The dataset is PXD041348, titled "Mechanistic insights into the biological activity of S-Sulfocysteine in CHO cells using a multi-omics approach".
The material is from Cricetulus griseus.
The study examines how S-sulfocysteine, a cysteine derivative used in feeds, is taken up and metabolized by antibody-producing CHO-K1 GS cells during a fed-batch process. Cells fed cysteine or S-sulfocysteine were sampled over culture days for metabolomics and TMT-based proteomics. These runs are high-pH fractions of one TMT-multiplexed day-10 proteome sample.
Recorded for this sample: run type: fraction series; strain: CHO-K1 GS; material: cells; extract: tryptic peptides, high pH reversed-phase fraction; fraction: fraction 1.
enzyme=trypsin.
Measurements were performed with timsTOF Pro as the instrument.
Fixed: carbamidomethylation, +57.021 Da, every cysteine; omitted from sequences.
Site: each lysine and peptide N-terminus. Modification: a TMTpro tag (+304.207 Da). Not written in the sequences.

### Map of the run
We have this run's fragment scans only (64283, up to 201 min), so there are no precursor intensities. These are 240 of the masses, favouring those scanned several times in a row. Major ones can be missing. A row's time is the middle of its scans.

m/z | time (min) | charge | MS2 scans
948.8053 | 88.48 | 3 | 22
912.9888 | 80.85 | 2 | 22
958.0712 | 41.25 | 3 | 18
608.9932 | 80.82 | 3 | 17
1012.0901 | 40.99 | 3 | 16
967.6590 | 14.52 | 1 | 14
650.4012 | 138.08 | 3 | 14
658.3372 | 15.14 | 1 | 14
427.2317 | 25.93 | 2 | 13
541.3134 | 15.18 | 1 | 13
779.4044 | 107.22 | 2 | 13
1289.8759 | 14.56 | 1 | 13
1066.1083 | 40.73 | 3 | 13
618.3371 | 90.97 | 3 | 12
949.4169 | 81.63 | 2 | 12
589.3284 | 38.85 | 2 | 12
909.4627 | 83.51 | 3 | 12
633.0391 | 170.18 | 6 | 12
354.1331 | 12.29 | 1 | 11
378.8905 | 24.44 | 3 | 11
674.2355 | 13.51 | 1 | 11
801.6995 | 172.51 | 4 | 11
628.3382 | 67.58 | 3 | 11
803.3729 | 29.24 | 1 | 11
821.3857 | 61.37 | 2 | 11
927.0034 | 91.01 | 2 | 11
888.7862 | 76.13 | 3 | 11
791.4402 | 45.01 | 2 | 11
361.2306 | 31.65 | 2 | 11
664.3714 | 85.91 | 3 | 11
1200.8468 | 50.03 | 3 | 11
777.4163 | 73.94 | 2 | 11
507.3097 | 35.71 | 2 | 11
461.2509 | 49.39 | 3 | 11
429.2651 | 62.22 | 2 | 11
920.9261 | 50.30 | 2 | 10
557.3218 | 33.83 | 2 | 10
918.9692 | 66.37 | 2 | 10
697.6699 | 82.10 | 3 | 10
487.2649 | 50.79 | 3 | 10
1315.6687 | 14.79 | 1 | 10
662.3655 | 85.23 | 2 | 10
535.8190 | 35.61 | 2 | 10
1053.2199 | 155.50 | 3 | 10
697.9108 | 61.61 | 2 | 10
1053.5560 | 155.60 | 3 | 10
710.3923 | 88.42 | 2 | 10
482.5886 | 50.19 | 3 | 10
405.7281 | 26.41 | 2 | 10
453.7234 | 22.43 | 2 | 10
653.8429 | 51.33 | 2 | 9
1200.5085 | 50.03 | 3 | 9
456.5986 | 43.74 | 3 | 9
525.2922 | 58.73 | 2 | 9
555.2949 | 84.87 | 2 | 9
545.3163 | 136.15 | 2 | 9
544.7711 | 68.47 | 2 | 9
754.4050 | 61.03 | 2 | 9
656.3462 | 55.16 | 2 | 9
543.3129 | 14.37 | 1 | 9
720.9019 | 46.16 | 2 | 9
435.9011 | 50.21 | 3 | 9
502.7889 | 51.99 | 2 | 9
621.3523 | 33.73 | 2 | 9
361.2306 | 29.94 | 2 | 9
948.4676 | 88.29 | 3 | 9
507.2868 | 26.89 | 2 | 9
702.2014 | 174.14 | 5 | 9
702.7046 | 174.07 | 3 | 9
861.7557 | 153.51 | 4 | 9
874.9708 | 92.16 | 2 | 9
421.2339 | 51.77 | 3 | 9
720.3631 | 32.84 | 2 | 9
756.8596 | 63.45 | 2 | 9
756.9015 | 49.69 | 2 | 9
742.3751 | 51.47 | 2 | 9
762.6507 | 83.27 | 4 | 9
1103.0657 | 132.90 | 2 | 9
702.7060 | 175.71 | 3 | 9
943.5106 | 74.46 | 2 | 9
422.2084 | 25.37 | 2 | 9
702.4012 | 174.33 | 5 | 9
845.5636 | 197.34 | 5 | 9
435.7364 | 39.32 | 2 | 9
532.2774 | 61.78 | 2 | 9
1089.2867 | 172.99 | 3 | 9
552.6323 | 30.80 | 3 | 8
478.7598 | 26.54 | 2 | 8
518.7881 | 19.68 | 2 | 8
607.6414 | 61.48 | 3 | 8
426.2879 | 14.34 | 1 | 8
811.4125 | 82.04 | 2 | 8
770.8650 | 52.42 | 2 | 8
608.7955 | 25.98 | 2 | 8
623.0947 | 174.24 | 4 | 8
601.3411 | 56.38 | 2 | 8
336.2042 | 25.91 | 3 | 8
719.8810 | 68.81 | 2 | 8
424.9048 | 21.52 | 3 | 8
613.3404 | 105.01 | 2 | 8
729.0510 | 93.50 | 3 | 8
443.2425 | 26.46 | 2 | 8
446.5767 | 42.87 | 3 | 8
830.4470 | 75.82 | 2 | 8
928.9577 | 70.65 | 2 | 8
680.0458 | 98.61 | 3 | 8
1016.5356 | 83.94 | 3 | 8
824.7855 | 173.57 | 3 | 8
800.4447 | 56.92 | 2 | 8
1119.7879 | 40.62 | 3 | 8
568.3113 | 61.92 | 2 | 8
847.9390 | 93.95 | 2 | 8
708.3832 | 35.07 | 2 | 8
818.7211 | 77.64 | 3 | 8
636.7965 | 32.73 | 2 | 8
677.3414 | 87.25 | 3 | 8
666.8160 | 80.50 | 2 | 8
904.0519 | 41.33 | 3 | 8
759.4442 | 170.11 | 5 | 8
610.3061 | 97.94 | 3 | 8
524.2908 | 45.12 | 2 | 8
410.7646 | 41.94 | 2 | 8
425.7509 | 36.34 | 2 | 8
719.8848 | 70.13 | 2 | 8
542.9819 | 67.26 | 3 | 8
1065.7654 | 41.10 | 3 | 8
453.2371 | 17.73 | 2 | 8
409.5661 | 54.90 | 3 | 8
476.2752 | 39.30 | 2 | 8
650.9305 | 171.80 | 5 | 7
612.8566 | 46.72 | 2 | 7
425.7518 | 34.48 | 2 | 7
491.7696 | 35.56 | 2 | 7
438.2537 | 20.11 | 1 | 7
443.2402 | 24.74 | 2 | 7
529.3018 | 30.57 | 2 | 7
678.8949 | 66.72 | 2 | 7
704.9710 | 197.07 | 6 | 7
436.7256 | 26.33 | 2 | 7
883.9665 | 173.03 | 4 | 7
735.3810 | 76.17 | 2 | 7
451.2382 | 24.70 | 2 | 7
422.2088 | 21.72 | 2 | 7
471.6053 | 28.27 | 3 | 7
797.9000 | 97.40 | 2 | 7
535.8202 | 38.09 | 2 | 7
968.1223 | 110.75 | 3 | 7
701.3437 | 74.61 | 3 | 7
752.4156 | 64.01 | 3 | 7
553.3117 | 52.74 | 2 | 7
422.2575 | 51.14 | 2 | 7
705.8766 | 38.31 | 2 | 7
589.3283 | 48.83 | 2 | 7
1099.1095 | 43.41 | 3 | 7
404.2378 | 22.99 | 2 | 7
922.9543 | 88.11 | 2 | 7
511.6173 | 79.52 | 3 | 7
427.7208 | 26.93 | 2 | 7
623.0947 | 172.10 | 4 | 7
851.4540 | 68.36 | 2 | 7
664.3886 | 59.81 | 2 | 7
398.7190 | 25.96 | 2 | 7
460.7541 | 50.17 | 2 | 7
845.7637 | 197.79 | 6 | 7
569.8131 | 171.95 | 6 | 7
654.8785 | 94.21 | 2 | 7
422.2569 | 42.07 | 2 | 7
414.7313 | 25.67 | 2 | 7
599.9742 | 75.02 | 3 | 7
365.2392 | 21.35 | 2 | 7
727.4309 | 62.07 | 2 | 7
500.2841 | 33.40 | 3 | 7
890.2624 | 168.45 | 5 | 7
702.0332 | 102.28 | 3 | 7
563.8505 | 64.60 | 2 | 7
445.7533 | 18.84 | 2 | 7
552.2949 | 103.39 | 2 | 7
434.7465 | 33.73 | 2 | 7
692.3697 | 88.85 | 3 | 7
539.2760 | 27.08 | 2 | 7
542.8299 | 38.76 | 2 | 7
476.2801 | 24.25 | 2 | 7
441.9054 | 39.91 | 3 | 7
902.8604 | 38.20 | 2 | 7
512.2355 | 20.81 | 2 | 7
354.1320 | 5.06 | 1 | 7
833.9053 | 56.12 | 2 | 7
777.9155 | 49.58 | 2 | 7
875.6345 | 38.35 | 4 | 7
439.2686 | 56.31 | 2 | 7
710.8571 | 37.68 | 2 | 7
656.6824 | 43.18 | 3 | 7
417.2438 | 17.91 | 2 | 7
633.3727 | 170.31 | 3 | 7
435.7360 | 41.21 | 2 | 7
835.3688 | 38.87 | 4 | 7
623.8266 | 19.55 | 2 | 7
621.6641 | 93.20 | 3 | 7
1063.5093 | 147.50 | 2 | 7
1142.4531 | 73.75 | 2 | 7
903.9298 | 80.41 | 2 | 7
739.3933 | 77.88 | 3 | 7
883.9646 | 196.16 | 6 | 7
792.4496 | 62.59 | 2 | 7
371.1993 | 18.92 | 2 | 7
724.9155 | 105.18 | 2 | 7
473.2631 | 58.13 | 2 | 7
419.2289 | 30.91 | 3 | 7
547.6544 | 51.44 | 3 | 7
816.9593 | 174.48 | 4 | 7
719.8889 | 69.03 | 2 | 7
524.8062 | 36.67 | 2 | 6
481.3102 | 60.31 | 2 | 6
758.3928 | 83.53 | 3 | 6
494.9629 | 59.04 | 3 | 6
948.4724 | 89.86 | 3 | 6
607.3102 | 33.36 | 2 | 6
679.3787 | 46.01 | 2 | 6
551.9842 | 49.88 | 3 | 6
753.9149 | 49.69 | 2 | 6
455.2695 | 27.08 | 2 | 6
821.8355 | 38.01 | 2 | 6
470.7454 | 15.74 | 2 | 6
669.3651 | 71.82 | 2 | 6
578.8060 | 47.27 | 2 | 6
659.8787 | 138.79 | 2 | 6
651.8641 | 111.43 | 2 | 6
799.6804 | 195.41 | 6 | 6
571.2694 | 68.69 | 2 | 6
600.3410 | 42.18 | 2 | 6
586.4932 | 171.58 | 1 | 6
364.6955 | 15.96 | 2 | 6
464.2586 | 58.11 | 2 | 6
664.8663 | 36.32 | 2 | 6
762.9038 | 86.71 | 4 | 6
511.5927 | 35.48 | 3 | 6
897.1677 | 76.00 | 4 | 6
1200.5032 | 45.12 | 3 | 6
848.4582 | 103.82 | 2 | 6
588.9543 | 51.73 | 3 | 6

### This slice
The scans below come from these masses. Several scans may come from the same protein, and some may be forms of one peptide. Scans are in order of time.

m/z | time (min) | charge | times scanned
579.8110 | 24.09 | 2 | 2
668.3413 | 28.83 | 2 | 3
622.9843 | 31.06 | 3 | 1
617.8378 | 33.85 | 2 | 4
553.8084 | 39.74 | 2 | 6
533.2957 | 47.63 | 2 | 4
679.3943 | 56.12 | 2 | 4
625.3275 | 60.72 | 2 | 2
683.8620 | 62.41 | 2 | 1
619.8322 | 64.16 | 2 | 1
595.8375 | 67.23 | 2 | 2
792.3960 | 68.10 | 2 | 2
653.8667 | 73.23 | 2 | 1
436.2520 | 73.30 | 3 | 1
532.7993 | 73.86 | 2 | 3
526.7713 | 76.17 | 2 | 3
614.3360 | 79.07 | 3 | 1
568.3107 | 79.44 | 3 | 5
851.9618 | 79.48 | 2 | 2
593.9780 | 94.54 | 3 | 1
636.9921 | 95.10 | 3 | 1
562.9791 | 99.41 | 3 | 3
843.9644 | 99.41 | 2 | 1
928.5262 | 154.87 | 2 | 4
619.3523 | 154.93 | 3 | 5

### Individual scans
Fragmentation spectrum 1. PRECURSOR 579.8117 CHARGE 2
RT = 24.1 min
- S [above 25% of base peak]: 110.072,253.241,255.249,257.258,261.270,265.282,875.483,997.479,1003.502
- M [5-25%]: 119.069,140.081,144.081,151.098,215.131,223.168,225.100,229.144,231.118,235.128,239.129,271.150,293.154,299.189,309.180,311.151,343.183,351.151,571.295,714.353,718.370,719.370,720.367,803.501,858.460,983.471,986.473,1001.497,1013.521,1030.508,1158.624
Matched peaks:
immonium H 110.07
b5 875.48
parent 1158.62
b5-NH3 858.46
parent-NH3++ 571.30
Top hit: RLEGDHQ
How sure: 35%
Alternatives: RIEGDHQ - 20%
Protein: Actinin alpha 3 (Actn3, G3I4K1), if the peptide is right

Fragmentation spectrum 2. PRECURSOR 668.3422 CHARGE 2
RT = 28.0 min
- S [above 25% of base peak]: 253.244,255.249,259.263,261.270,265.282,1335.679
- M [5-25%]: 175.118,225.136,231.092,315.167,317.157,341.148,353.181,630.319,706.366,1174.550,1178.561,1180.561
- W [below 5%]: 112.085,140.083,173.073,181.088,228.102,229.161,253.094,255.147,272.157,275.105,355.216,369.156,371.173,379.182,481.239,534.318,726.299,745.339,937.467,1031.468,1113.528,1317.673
Matched peaks:
parent 1335.68
y5 630.32
y1 175.12
b5 706.37
y6 745.34
immonium R-NH3 112.09
b3 534.32
y2-NH3 255.15
Top hit: GATGDTEQPR
How sure: 90%
Alternatives: -
Protein: Deoxynucleotidyltransferase terminal-interacting protein 1 (Dnttip1, A0A9J7GC99)

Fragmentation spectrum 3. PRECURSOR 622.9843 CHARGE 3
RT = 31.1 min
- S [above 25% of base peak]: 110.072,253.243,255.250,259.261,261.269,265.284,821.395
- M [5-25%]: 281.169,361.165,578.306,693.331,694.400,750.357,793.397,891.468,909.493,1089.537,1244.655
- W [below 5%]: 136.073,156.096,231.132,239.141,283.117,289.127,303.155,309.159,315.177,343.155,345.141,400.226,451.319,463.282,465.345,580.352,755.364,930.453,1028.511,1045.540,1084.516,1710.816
Matched peaks:
immonium H 110.07
b6 821.40
b5 750.36
a6 793.40
y3 694.40
y5 909.49
b3 578.31
b4 693.33
y2 580.35
y1 451.32
b2 463.28
Top hit: SADDGAHSQNEK
How sure: 99%
Alternatives: -
Protein: Cytosolic non-specific dipeptidase (Cndp2, G3I692)

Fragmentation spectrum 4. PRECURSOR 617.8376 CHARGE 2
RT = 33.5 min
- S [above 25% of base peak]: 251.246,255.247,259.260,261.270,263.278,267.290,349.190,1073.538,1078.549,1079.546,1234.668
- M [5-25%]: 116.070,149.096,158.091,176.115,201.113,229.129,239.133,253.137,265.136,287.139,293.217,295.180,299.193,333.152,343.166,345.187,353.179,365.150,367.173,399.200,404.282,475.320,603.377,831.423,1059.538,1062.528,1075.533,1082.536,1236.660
Matched peaks: nothing assigned
Top hit: unassigned

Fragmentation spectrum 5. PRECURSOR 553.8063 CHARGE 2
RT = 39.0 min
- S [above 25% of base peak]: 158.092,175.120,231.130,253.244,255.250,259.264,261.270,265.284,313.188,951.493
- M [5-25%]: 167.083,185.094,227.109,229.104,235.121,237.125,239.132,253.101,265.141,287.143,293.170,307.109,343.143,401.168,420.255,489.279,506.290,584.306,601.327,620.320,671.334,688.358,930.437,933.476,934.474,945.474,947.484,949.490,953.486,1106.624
Matched peaks:
y1 175.12
y1-NH3 158.09
y6 688.36
b2 506.29
y5 601.33
y6-NH3 671.33
y5-NH3 584.31
Top hit: NSPSELR
How sure: 90%
Alternatives: -
Protein: NADH-cytochrome b5 reductase (LOC100752211, G3H3L4)

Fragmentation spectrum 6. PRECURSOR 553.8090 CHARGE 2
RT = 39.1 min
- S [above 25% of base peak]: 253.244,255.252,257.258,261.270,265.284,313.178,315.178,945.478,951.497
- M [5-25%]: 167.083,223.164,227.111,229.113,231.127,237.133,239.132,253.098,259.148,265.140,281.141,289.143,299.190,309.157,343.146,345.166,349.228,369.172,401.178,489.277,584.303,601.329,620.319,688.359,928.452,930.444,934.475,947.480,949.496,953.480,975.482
Matched peaks:
y5 601.33
y6 688.36
y5-NH3 584.30
Top hit: NSPSELR
How sure: 90%
Alternatives: -
Protein: NADH-cytochrome b5 reductase (LOC100752211, G3H3L4)

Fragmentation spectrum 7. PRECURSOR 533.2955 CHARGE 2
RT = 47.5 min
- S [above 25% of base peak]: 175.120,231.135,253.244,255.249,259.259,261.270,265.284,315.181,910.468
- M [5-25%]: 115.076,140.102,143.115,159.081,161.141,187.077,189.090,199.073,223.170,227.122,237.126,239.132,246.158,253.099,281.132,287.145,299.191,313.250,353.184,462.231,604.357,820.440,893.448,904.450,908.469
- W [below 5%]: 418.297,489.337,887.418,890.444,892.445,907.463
Matched peaks:
y1 175.12
y4 462.23
y2 246.16
b3 604.36
b5 820.44
b1 418.30
b2 489.34
Top hit: LADTDAR
How sure: 45%
Alternatives: -
Protein: Annexin (Anxa1, G3I5L3), if the peptide is right

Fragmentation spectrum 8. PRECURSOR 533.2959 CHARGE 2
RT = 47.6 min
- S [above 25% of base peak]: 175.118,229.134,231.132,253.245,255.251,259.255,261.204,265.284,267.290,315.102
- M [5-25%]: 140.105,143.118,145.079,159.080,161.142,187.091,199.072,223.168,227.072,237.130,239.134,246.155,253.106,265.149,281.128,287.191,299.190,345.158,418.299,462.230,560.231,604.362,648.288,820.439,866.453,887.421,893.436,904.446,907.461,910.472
Matched peaks: nothing assigned
Top hit: unassigned

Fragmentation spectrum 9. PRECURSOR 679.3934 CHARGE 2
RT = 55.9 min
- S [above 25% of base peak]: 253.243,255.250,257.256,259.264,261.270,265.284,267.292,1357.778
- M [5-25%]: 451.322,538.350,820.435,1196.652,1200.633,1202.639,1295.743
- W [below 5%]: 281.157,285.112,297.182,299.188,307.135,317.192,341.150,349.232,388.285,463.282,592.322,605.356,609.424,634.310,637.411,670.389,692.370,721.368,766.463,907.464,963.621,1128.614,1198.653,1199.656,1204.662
Matched peaks:
parent 1357.78
b5 820.44
y1 451.32
y2 538.35
b3 592.32
b4 721.37
y3 637.41
b2 463.28
b6 907.46
y4 766.46
parent-H2O++ 670.39
Top hit: ASEEVSK
How sure: 90%
Alternatives: -
Protein: Calcium-binding protein 39-like (Cab39l, A0A8C2MI44)

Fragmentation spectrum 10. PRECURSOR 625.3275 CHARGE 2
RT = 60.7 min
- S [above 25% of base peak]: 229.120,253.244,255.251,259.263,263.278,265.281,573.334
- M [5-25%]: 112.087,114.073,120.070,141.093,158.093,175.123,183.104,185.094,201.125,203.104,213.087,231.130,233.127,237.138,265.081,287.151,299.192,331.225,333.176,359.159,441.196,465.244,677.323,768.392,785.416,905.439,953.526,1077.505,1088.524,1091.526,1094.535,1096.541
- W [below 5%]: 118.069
Matched peaks:
y5 573.33
b3 677.32
y1-NH3 158.09
y7 785.42
b5 905.44
b1 465.24
immonium R-NH3 112.09
y7-NH3 768.39
Top hit: CPDVEVAR
How sure: 90%
Alternatives: -
Protein: Hyaluronidase (Hyal2, A0A8C2N168)

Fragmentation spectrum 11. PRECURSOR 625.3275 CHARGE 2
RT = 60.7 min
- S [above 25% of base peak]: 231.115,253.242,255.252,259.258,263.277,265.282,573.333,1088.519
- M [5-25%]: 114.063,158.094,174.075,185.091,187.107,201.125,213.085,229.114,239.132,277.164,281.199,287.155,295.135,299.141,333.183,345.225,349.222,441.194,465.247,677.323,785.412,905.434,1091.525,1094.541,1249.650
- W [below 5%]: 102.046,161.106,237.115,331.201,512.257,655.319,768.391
Same precursor as scan 10 and at about the same time. Recurring here: scan 10's b1, b3, b5, y5 and y7.
Matched peaks:
y5 573.33
parent 1249.65
y1-NH3 158.09
b5 905.43
b3 677.32
y7 785.41
b1 465.25
y3 345.23
y7-NH3 768.39
Top hit: CPDVEVAR
How sure: 90%
Alternatives: -
Protein: Hyaluronidase (Hyal2, A0A8C2N168)

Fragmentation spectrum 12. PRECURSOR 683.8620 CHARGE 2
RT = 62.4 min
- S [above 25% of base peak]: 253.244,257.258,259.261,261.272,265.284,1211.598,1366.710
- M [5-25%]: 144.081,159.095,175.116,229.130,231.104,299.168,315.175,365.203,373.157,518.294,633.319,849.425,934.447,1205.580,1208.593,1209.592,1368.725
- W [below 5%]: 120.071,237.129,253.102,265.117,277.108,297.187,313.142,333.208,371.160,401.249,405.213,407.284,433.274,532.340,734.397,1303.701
Matched peaks:
parent 1366.71
y1 175.12
y4 518.29
b5 849.43
y5 633.32
y8 934.45
y3 405.21
b1 433.27
b2 532.34
b4 734.40
Top hit: QVSDDLTER
How sure: 90%
Alternatives: -
Protein: Prohibitin (Phb, G3HJP6)

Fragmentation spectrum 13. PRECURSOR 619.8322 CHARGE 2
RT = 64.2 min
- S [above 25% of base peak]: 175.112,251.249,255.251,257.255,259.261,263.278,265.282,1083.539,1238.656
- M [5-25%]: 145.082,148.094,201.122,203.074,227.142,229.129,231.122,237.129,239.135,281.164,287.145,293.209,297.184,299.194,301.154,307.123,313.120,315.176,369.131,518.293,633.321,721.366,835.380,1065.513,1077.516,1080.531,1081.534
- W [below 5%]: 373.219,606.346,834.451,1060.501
Against scan 12, the neutral mass is about 128.06 Da lighter. Shared peaks include scan 12's y4 and y5. Moved by the same mass: that scan's b4 to 606.35 (b3 here), b5 to 721.37 (b4 here).
Matched peaks:
parent 1238.66
y5 633.32
b4 721.37
y4 518.29
y7 835.38
b5 834.45
b3 606.35
Top hit: VSDDLTER
How sure: 70%
Alternatives: -
Protein: Prohibitin (Phb, G3HJP6), if the peptide is right

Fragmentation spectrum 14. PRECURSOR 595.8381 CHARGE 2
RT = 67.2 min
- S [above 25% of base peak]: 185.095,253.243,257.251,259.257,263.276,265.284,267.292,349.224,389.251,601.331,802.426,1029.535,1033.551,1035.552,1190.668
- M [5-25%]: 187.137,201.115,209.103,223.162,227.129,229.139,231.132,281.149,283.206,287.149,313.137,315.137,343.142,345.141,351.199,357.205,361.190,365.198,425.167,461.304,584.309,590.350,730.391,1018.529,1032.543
Matched peaks: nothing assigned
Top hit: unidentified

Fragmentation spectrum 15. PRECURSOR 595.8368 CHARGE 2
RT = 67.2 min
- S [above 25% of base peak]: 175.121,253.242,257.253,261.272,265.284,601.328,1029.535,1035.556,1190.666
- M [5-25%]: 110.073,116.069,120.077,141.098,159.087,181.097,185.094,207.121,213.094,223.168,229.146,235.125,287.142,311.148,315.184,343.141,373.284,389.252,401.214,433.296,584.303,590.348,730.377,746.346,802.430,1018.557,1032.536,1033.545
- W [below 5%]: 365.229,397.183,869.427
Matched peaks:
y1 175.12
y5 601.33
b5 802.43
y3 389.25
b3 590.35
y5-NH3 584.30
y6 730.38
Top hit: GVEPDLTR
How sure: 65%
Alternatives: -
Protein: Cytosolic non-specific dipeptidase (Cndp2, G3I692), if the peptide is right

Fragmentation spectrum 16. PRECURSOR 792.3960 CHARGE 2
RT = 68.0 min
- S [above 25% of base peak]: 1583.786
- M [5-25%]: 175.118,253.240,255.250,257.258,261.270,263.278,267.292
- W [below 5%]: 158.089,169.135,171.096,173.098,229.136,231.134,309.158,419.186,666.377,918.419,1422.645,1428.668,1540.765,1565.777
Matched peaks:
parent 1583.79
y1 175.12
b3 666.38
y8 918.42
y3 419.19
Top hit: PYTPVTSDEDR
How sure: 75%
Alternatives: -
Protein: NADH-cytochrome b5 reductase (LOC100752211, G3H3L4), if the peptide is right

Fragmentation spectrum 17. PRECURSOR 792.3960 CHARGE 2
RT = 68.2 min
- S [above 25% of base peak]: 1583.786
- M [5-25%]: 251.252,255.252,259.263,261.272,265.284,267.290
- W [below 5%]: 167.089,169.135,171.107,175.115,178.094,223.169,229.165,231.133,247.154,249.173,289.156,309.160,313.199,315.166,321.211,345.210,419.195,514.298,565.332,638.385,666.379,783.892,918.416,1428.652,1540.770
Matched peaks:
parent 1583.79
b3 666.38
parent-NH3++ 783.89
y8 918.42
y3 419.20
b2 565.33
a3 638.39
Top hit: PYTPVTSDEDR
How sure: 65%
Alternatives: -
Protein: NADH-cytochrome b5 reductase (LOC100752211, G3H3L4), if the peptide is right

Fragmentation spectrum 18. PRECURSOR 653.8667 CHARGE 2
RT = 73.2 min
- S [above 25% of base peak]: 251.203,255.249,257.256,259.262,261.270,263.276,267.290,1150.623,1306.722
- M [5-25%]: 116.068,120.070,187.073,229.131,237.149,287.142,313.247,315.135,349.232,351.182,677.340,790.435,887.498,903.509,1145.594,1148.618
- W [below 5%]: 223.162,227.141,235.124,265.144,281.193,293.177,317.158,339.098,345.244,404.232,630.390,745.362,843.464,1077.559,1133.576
Matched peaks:
parent 1306.72
y8 887.50
b4 677.34
b5 790.44
b6 903.51
y3 404.23
y5 630.39
Top hit: DAGELITQR
How sure: 40%
Alternatives: -
Protein: Prohibitin (Phb, G3HJP6), if the peptide is right

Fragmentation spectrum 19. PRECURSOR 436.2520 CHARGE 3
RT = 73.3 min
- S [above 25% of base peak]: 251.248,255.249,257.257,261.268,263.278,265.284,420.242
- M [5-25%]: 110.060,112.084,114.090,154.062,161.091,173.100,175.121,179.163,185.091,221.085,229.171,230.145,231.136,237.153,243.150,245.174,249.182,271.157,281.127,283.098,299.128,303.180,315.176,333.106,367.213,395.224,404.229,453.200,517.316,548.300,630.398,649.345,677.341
Matched peaks:
b1 420.24
y3 404.23
b3 548.30
b4 677.34
y1 175.12
y2 303.18
y4 517.32
y5 630.40
Top hit: DAGELITQR
How sure: 90%
Alternatives: -
Protein: Prohibitin (Phb, G3HJP6)

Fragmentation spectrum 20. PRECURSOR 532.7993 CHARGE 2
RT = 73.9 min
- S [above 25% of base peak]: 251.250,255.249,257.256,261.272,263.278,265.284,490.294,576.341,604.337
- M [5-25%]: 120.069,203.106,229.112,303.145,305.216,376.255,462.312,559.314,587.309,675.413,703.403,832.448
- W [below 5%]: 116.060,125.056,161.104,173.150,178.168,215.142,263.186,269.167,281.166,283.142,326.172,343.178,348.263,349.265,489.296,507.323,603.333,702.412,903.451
Matched peaks:
b3 604.34
b2 490.29
a3 576.34
b1 376.26
b4 703.40
intact tag 305.22
b5 832.45
a4 675.41
b3-NH3 587.31
y2-H2O 215.14
Top hit: ANNVELT
How sure: 85%
Alternatives: -
Protein: UPF0696 protein C11orf68 homolog (CUNH11orf68, A0A3L7HYL3)

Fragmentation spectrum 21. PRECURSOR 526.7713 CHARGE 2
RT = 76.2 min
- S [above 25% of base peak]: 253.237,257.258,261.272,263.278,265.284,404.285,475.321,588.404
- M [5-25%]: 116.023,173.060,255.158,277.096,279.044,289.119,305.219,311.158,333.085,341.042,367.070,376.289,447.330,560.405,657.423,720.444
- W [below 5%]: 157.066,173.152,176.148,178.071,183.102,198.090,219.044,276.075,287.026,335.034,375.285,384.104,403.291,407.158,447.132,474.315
Matched peaks:
b2 475.32
b1 404.29
b3 588.40
a1 376.29
a3 560.41
a2 447.33
internal CDG 333.09
y4-H2O 447.13
Top hit: VALCDGN
How sure: 55%
Alternatives: -
Protein: Annexin (Anxa1, G3I5L3), if the peptide is right

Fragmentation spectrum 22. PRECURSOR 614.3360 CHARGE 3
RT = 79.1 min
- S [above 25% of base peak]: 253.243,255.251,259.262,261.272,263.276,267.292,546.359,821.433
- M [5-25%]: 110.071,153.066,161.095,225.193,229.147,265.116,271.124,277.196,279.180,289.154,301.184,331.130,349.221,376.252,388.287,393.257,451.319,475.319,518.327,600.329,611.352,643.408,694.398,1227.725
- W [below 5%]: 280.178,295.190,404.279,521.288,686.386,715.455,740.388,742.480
Matched peaks:
b3 546.36
b2 475.32
y1 451.32
b1 376.25
b4 643.41
y2 611.35
y3 740.39
b5 742.48
Top hit: AVAPVTEEECK
How sure: 90%
Alternatives: -
Protein: Cytosolic non-specific dipeptidase (Cndp2, G3I692)

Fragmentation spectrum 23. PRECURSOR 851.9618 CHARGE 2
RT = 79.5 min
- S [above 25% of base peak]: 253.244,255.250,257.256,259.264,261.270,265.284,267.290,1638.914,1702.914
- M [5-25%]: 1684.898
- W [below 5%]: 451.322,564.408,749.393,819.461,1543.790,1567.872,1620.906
Matched peaks:
parent 1702.91
b4 749.39
y1 451.32
y2 564.41
Top hit: SEIDM(ox)NEIK
How sure: 90%
Alternatives: -
Protein: Annexin (Anxa1, G3I5L3)

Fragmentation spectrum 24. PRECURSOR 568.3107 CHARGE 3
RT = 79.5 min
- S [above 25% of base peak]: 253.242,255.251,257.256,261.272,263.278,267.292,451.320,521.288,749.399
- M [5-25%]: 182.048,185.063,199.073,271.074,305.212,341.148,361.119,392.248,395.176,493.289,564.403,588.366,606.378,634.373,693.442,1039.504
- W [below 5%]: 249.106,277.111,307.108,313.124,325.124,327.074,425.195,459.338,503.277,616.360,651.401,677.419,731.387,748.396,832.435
Same neutral mass as scan 23, at another charge and at about the same time. Shared peaks include scan 23's b4, y1 and y2.
Matched peaks:
b4 749.40
b2 521.29
y1 451.32
y2 564.40
b3 634.37
intact tag 305.21
a3 606.38
a2 493.29
b1 392.25
y3 693.44
b3-H2O 616.36
b5-CH4SO 832.44
b4-H2O 731.39
b2-H2O 503.28
Top hit: SEIDM(ox)NEIK
How sure: 99%
Alternatives: -
Protein: Annexin (Anxa1, G3I5L3)

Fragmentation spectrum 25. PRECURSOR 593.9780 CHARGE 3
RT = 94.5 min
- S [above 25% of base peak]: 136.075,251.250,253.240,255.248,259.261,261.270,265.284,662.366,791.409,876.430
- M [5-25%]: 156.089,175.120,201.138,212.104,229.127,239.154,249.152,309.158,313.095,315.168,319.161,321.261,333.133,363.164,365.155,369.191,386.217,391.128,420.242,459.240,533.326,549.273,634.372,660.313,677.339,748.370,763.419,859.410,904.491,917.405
Matched peaks:
b3 662.37
b4 791.41
immonium Y 136.08
y7 876.43
b1 420.24
y6 748.37
y5 677.34
b2 533.33
y3-NH3 369.19
a4 763.42
y4 549.27
a3 634.37
y1 175.12
y3 386.22
y7-NH3 859.41
b5 904.49
internal AQY 363.16
y5-NH3 660.31
Top hit: DLEELQAQYPNR
How sure: 99%
Alternatives: -
Protein: NADH-cytochrome b5 reductase (LOC100752211, G3H3L4)

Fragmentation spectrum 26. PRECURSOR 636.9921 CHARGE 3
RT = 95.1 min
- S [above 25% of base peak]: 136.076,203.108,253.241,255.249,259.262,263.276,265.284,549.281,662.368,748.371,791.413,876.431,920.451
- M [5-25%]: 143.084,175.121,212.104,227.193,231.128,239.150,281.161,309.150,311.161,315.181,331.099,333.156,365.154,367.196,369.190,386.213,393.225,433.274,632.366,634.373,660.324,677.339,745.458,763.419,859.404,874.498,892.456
Against scan 25, the neutral mass is about 129.04 Da heavier. Shared peaks include scan 25's y1, y3, y5, y6 and y7. Shifted by that mass: that scan's b1 to 549.28 (b2 here), b2 to 662.37 (b3 here), b3 to 791.41 (b4 here), b4 to 920.45 (b5 here).
Matched peaks:
b2 549.28
b4 791.41
b3 662.37
y6 748.37
b5 920.45
y7 876.43
immonium Y 136.08
y5 677.34
y1 175.12
y3-NH3 369.19
y3 386.21
y7-NH3 859.40
a4 763.42
a3 634.37
a5 892.46
Top hit: EDLEELQAQYPNR
How sure: 99%
Alternatives: -
Protein: NADH-cytochrome b5 reductase (LOC100752211, G3H3L4)

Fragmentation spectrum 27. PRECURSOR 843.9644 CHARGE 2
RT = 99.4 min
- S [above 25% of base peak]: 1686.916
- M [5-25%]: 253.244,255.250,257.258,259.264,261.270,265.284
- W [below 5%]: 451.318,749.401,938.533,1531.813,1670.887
Matched peaks:
parent 1686.92
b4 749.40
y1 451.32
y5 938.53
Top hit: SEIDMNEIK
How sure: 90%
Alternatives: -
Protein: Annexin (Anxa1, G3I5L3)

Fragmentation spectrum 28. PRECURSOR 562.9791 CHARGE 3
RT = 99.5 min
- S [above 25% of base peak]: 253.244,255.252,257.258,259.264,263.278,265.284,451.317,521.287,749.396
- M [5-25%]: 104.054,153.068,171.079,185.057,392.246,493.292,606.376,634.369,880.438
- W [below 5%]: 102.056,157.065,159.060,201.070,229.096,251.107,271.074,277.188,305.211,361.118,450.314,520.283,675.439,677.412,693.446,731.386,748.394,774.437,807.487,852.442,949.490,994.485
Compared with scan 24, this peptide measures about 15.99 Da lighter. Shared peaks include scan 24's b1, b2, b3, b4, y1 and y3.
Matched peaks:
b4 749.40
y1 451.32
b2 521.29
b3 634.37
b1 392.25
b5 880.44
a2 493.29
a3 606.38
immonium M 104.05
immonium E 102.06
a5 852.44
b6 994.49
b4-H2O 731.39
internal DMN 361.12
y3 693.45
y4 807.49
y3-H2O 675.44
intact tag 305.21
Top hit: SEIDMNEIK
How sure: 99%
Alternatives: -
Protein: Annexin (Anxa1, G3I5L3)

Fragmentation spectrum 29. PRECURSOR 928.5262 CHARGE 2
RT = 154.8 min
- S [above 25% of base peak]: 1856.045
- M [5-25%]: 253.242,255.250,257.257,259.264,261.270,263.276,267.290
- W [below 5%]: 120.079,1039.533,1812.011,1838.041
Matched peaks:
parent 1856.05
immonium F 120.08
b7 1039.53
Top hit: GTDTNVFITILTTR
How sure: 60%
Alternatives: -
Protein: Annexin (Anxa1, G3I5L3), if the peptide is right

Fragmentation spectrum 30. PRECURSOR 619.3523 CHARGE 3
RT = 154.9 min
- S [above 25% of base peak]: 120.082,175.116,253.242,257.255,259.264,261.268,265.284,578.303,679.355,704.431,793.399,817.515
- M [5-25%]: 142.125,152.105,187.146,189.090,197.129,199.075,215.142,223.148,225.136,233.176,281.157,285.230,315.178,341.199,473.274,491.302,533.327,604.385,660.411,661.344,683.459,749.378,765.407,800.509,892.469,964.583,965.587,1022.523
Matched peaks:
immonium F 120.08
b5 793.40
b4 679.36
y7 817.52
y6 704.43
b3 578.30
y1 175.12
b6 892.47
a5 765.41
b4-H2O 661.34
y8 964.58
y4-NH3 473.27
b7-NH3 1022.52
Top hit: GTDTNVFITILTTR
How sure: 99%
Alternatives: -
Protein: Annexin (Anxa1, G3I5L3)

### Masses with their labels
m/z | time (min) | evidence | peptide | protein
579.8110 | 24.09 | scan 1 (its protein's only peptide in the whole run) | RLEGDHQ (only a guess) | Actn3, if the peptide is right (rests on one peptide)
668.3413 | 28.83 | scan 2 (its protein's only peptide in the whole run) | GATGDTEQPR | Dnttip1 (rests on one peptide)
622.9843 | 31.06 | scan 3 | SADDGAHSQNEK | Cndp2
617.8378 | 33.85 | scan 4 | unassigned | -
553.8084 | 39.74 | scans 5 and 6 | NSPSELR | NADH-cytochrome b5 reductase (G3H3L4)
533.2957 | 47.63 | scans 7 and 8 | LADTDAR (only a guess) | Anxa1, if the peptide is right
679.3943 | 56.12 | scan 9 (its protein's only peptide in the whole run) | ASEEVSK | Cab39l (rests on one peptide)
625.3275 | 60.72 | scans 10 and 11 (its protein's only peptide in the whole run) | CPDVEVAR | Hyal2 (rests on one peptide)
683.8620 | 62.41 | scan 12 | QVSDDLTER | Phb
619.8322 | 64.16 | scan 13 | VSDDLTER (uncertain) | Phb, if the peptide is right
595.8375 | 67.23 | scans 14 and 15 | GVEPDLTR (uncertain) | Cndp2, if the peptide is right
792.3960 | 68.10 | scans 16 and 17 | PYTPVTSDEDR (uncertain) | NADH-cytochrome b5 reductase (G3H3L4), if the peptide is right
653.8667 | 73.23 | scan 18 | DAGELITQR (only a guess) | Phb, if the peptide is right
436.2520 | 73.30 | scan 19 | DAGELITQR | Phb
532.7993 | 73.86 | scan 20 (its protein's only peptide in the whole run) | ANNVELT | CUNH11orf68 (rests on one peptide)
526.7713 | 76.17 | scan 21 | VALCDGN (uncertain) | Anxa1, if the peptide is right
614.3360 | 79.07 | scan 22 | AVAPVTEEECK | Cndp2
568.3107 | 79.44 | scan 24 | SEIDM(ox)NEIK | Anxa1
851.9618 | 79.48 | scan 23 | SEIDM(ox)NEIK | Anxa1
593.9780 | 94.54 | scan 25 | DLEELQAQYPNR | NADH-cytochrome b5 reductase (G3H3L4)
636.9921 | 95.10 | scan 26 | EDLEELQAQYPNR | NADH-cytochrome b5 reductase (G3H3L4)
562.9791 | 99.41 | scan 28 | SEIDMNEIK | Anxa1
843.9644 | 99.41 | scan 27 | SEIDMNEIK | Anxa1
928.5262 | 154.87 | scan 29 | GTDTNVFITILTTR (uncertain) | Anxa1, if the peptide is right
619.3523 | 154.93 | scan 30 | GTDTNVFITILTTR | Anxa1

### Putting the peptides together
- Scans 3 and 22: 2 peptides of Cytosolic non-specific dipeptidase (Cndp2, G3I692). These scans cover residues 265-275 and 439-450 of its 475 residues. Scan 15 may belong here too.
- Scans 5, 6, 25 and 26: 3 peptides of NADH-cytochrome b5 reductase (LOC100752211, G3H3L4). These scans cover residues 168-174 and 224-236 of its 305 residues. Scans 16 and 17 may belong here too.
- Scans 12 and 19: 2 peptides of Prohibitin (Phb, G3HJP6). These scans cover residues 135-143 and 149-157 of its 272 residues. Scans 13 and 18 may belong here too.
- Scans 23, 24, 27, 28 and 30: 2 peptides of Annexin (Anxa1, G3I5L3). These scans cover residues 215-228 and 304-312 of its 346 residues. Scans 7, 21 and 29 may belong here too.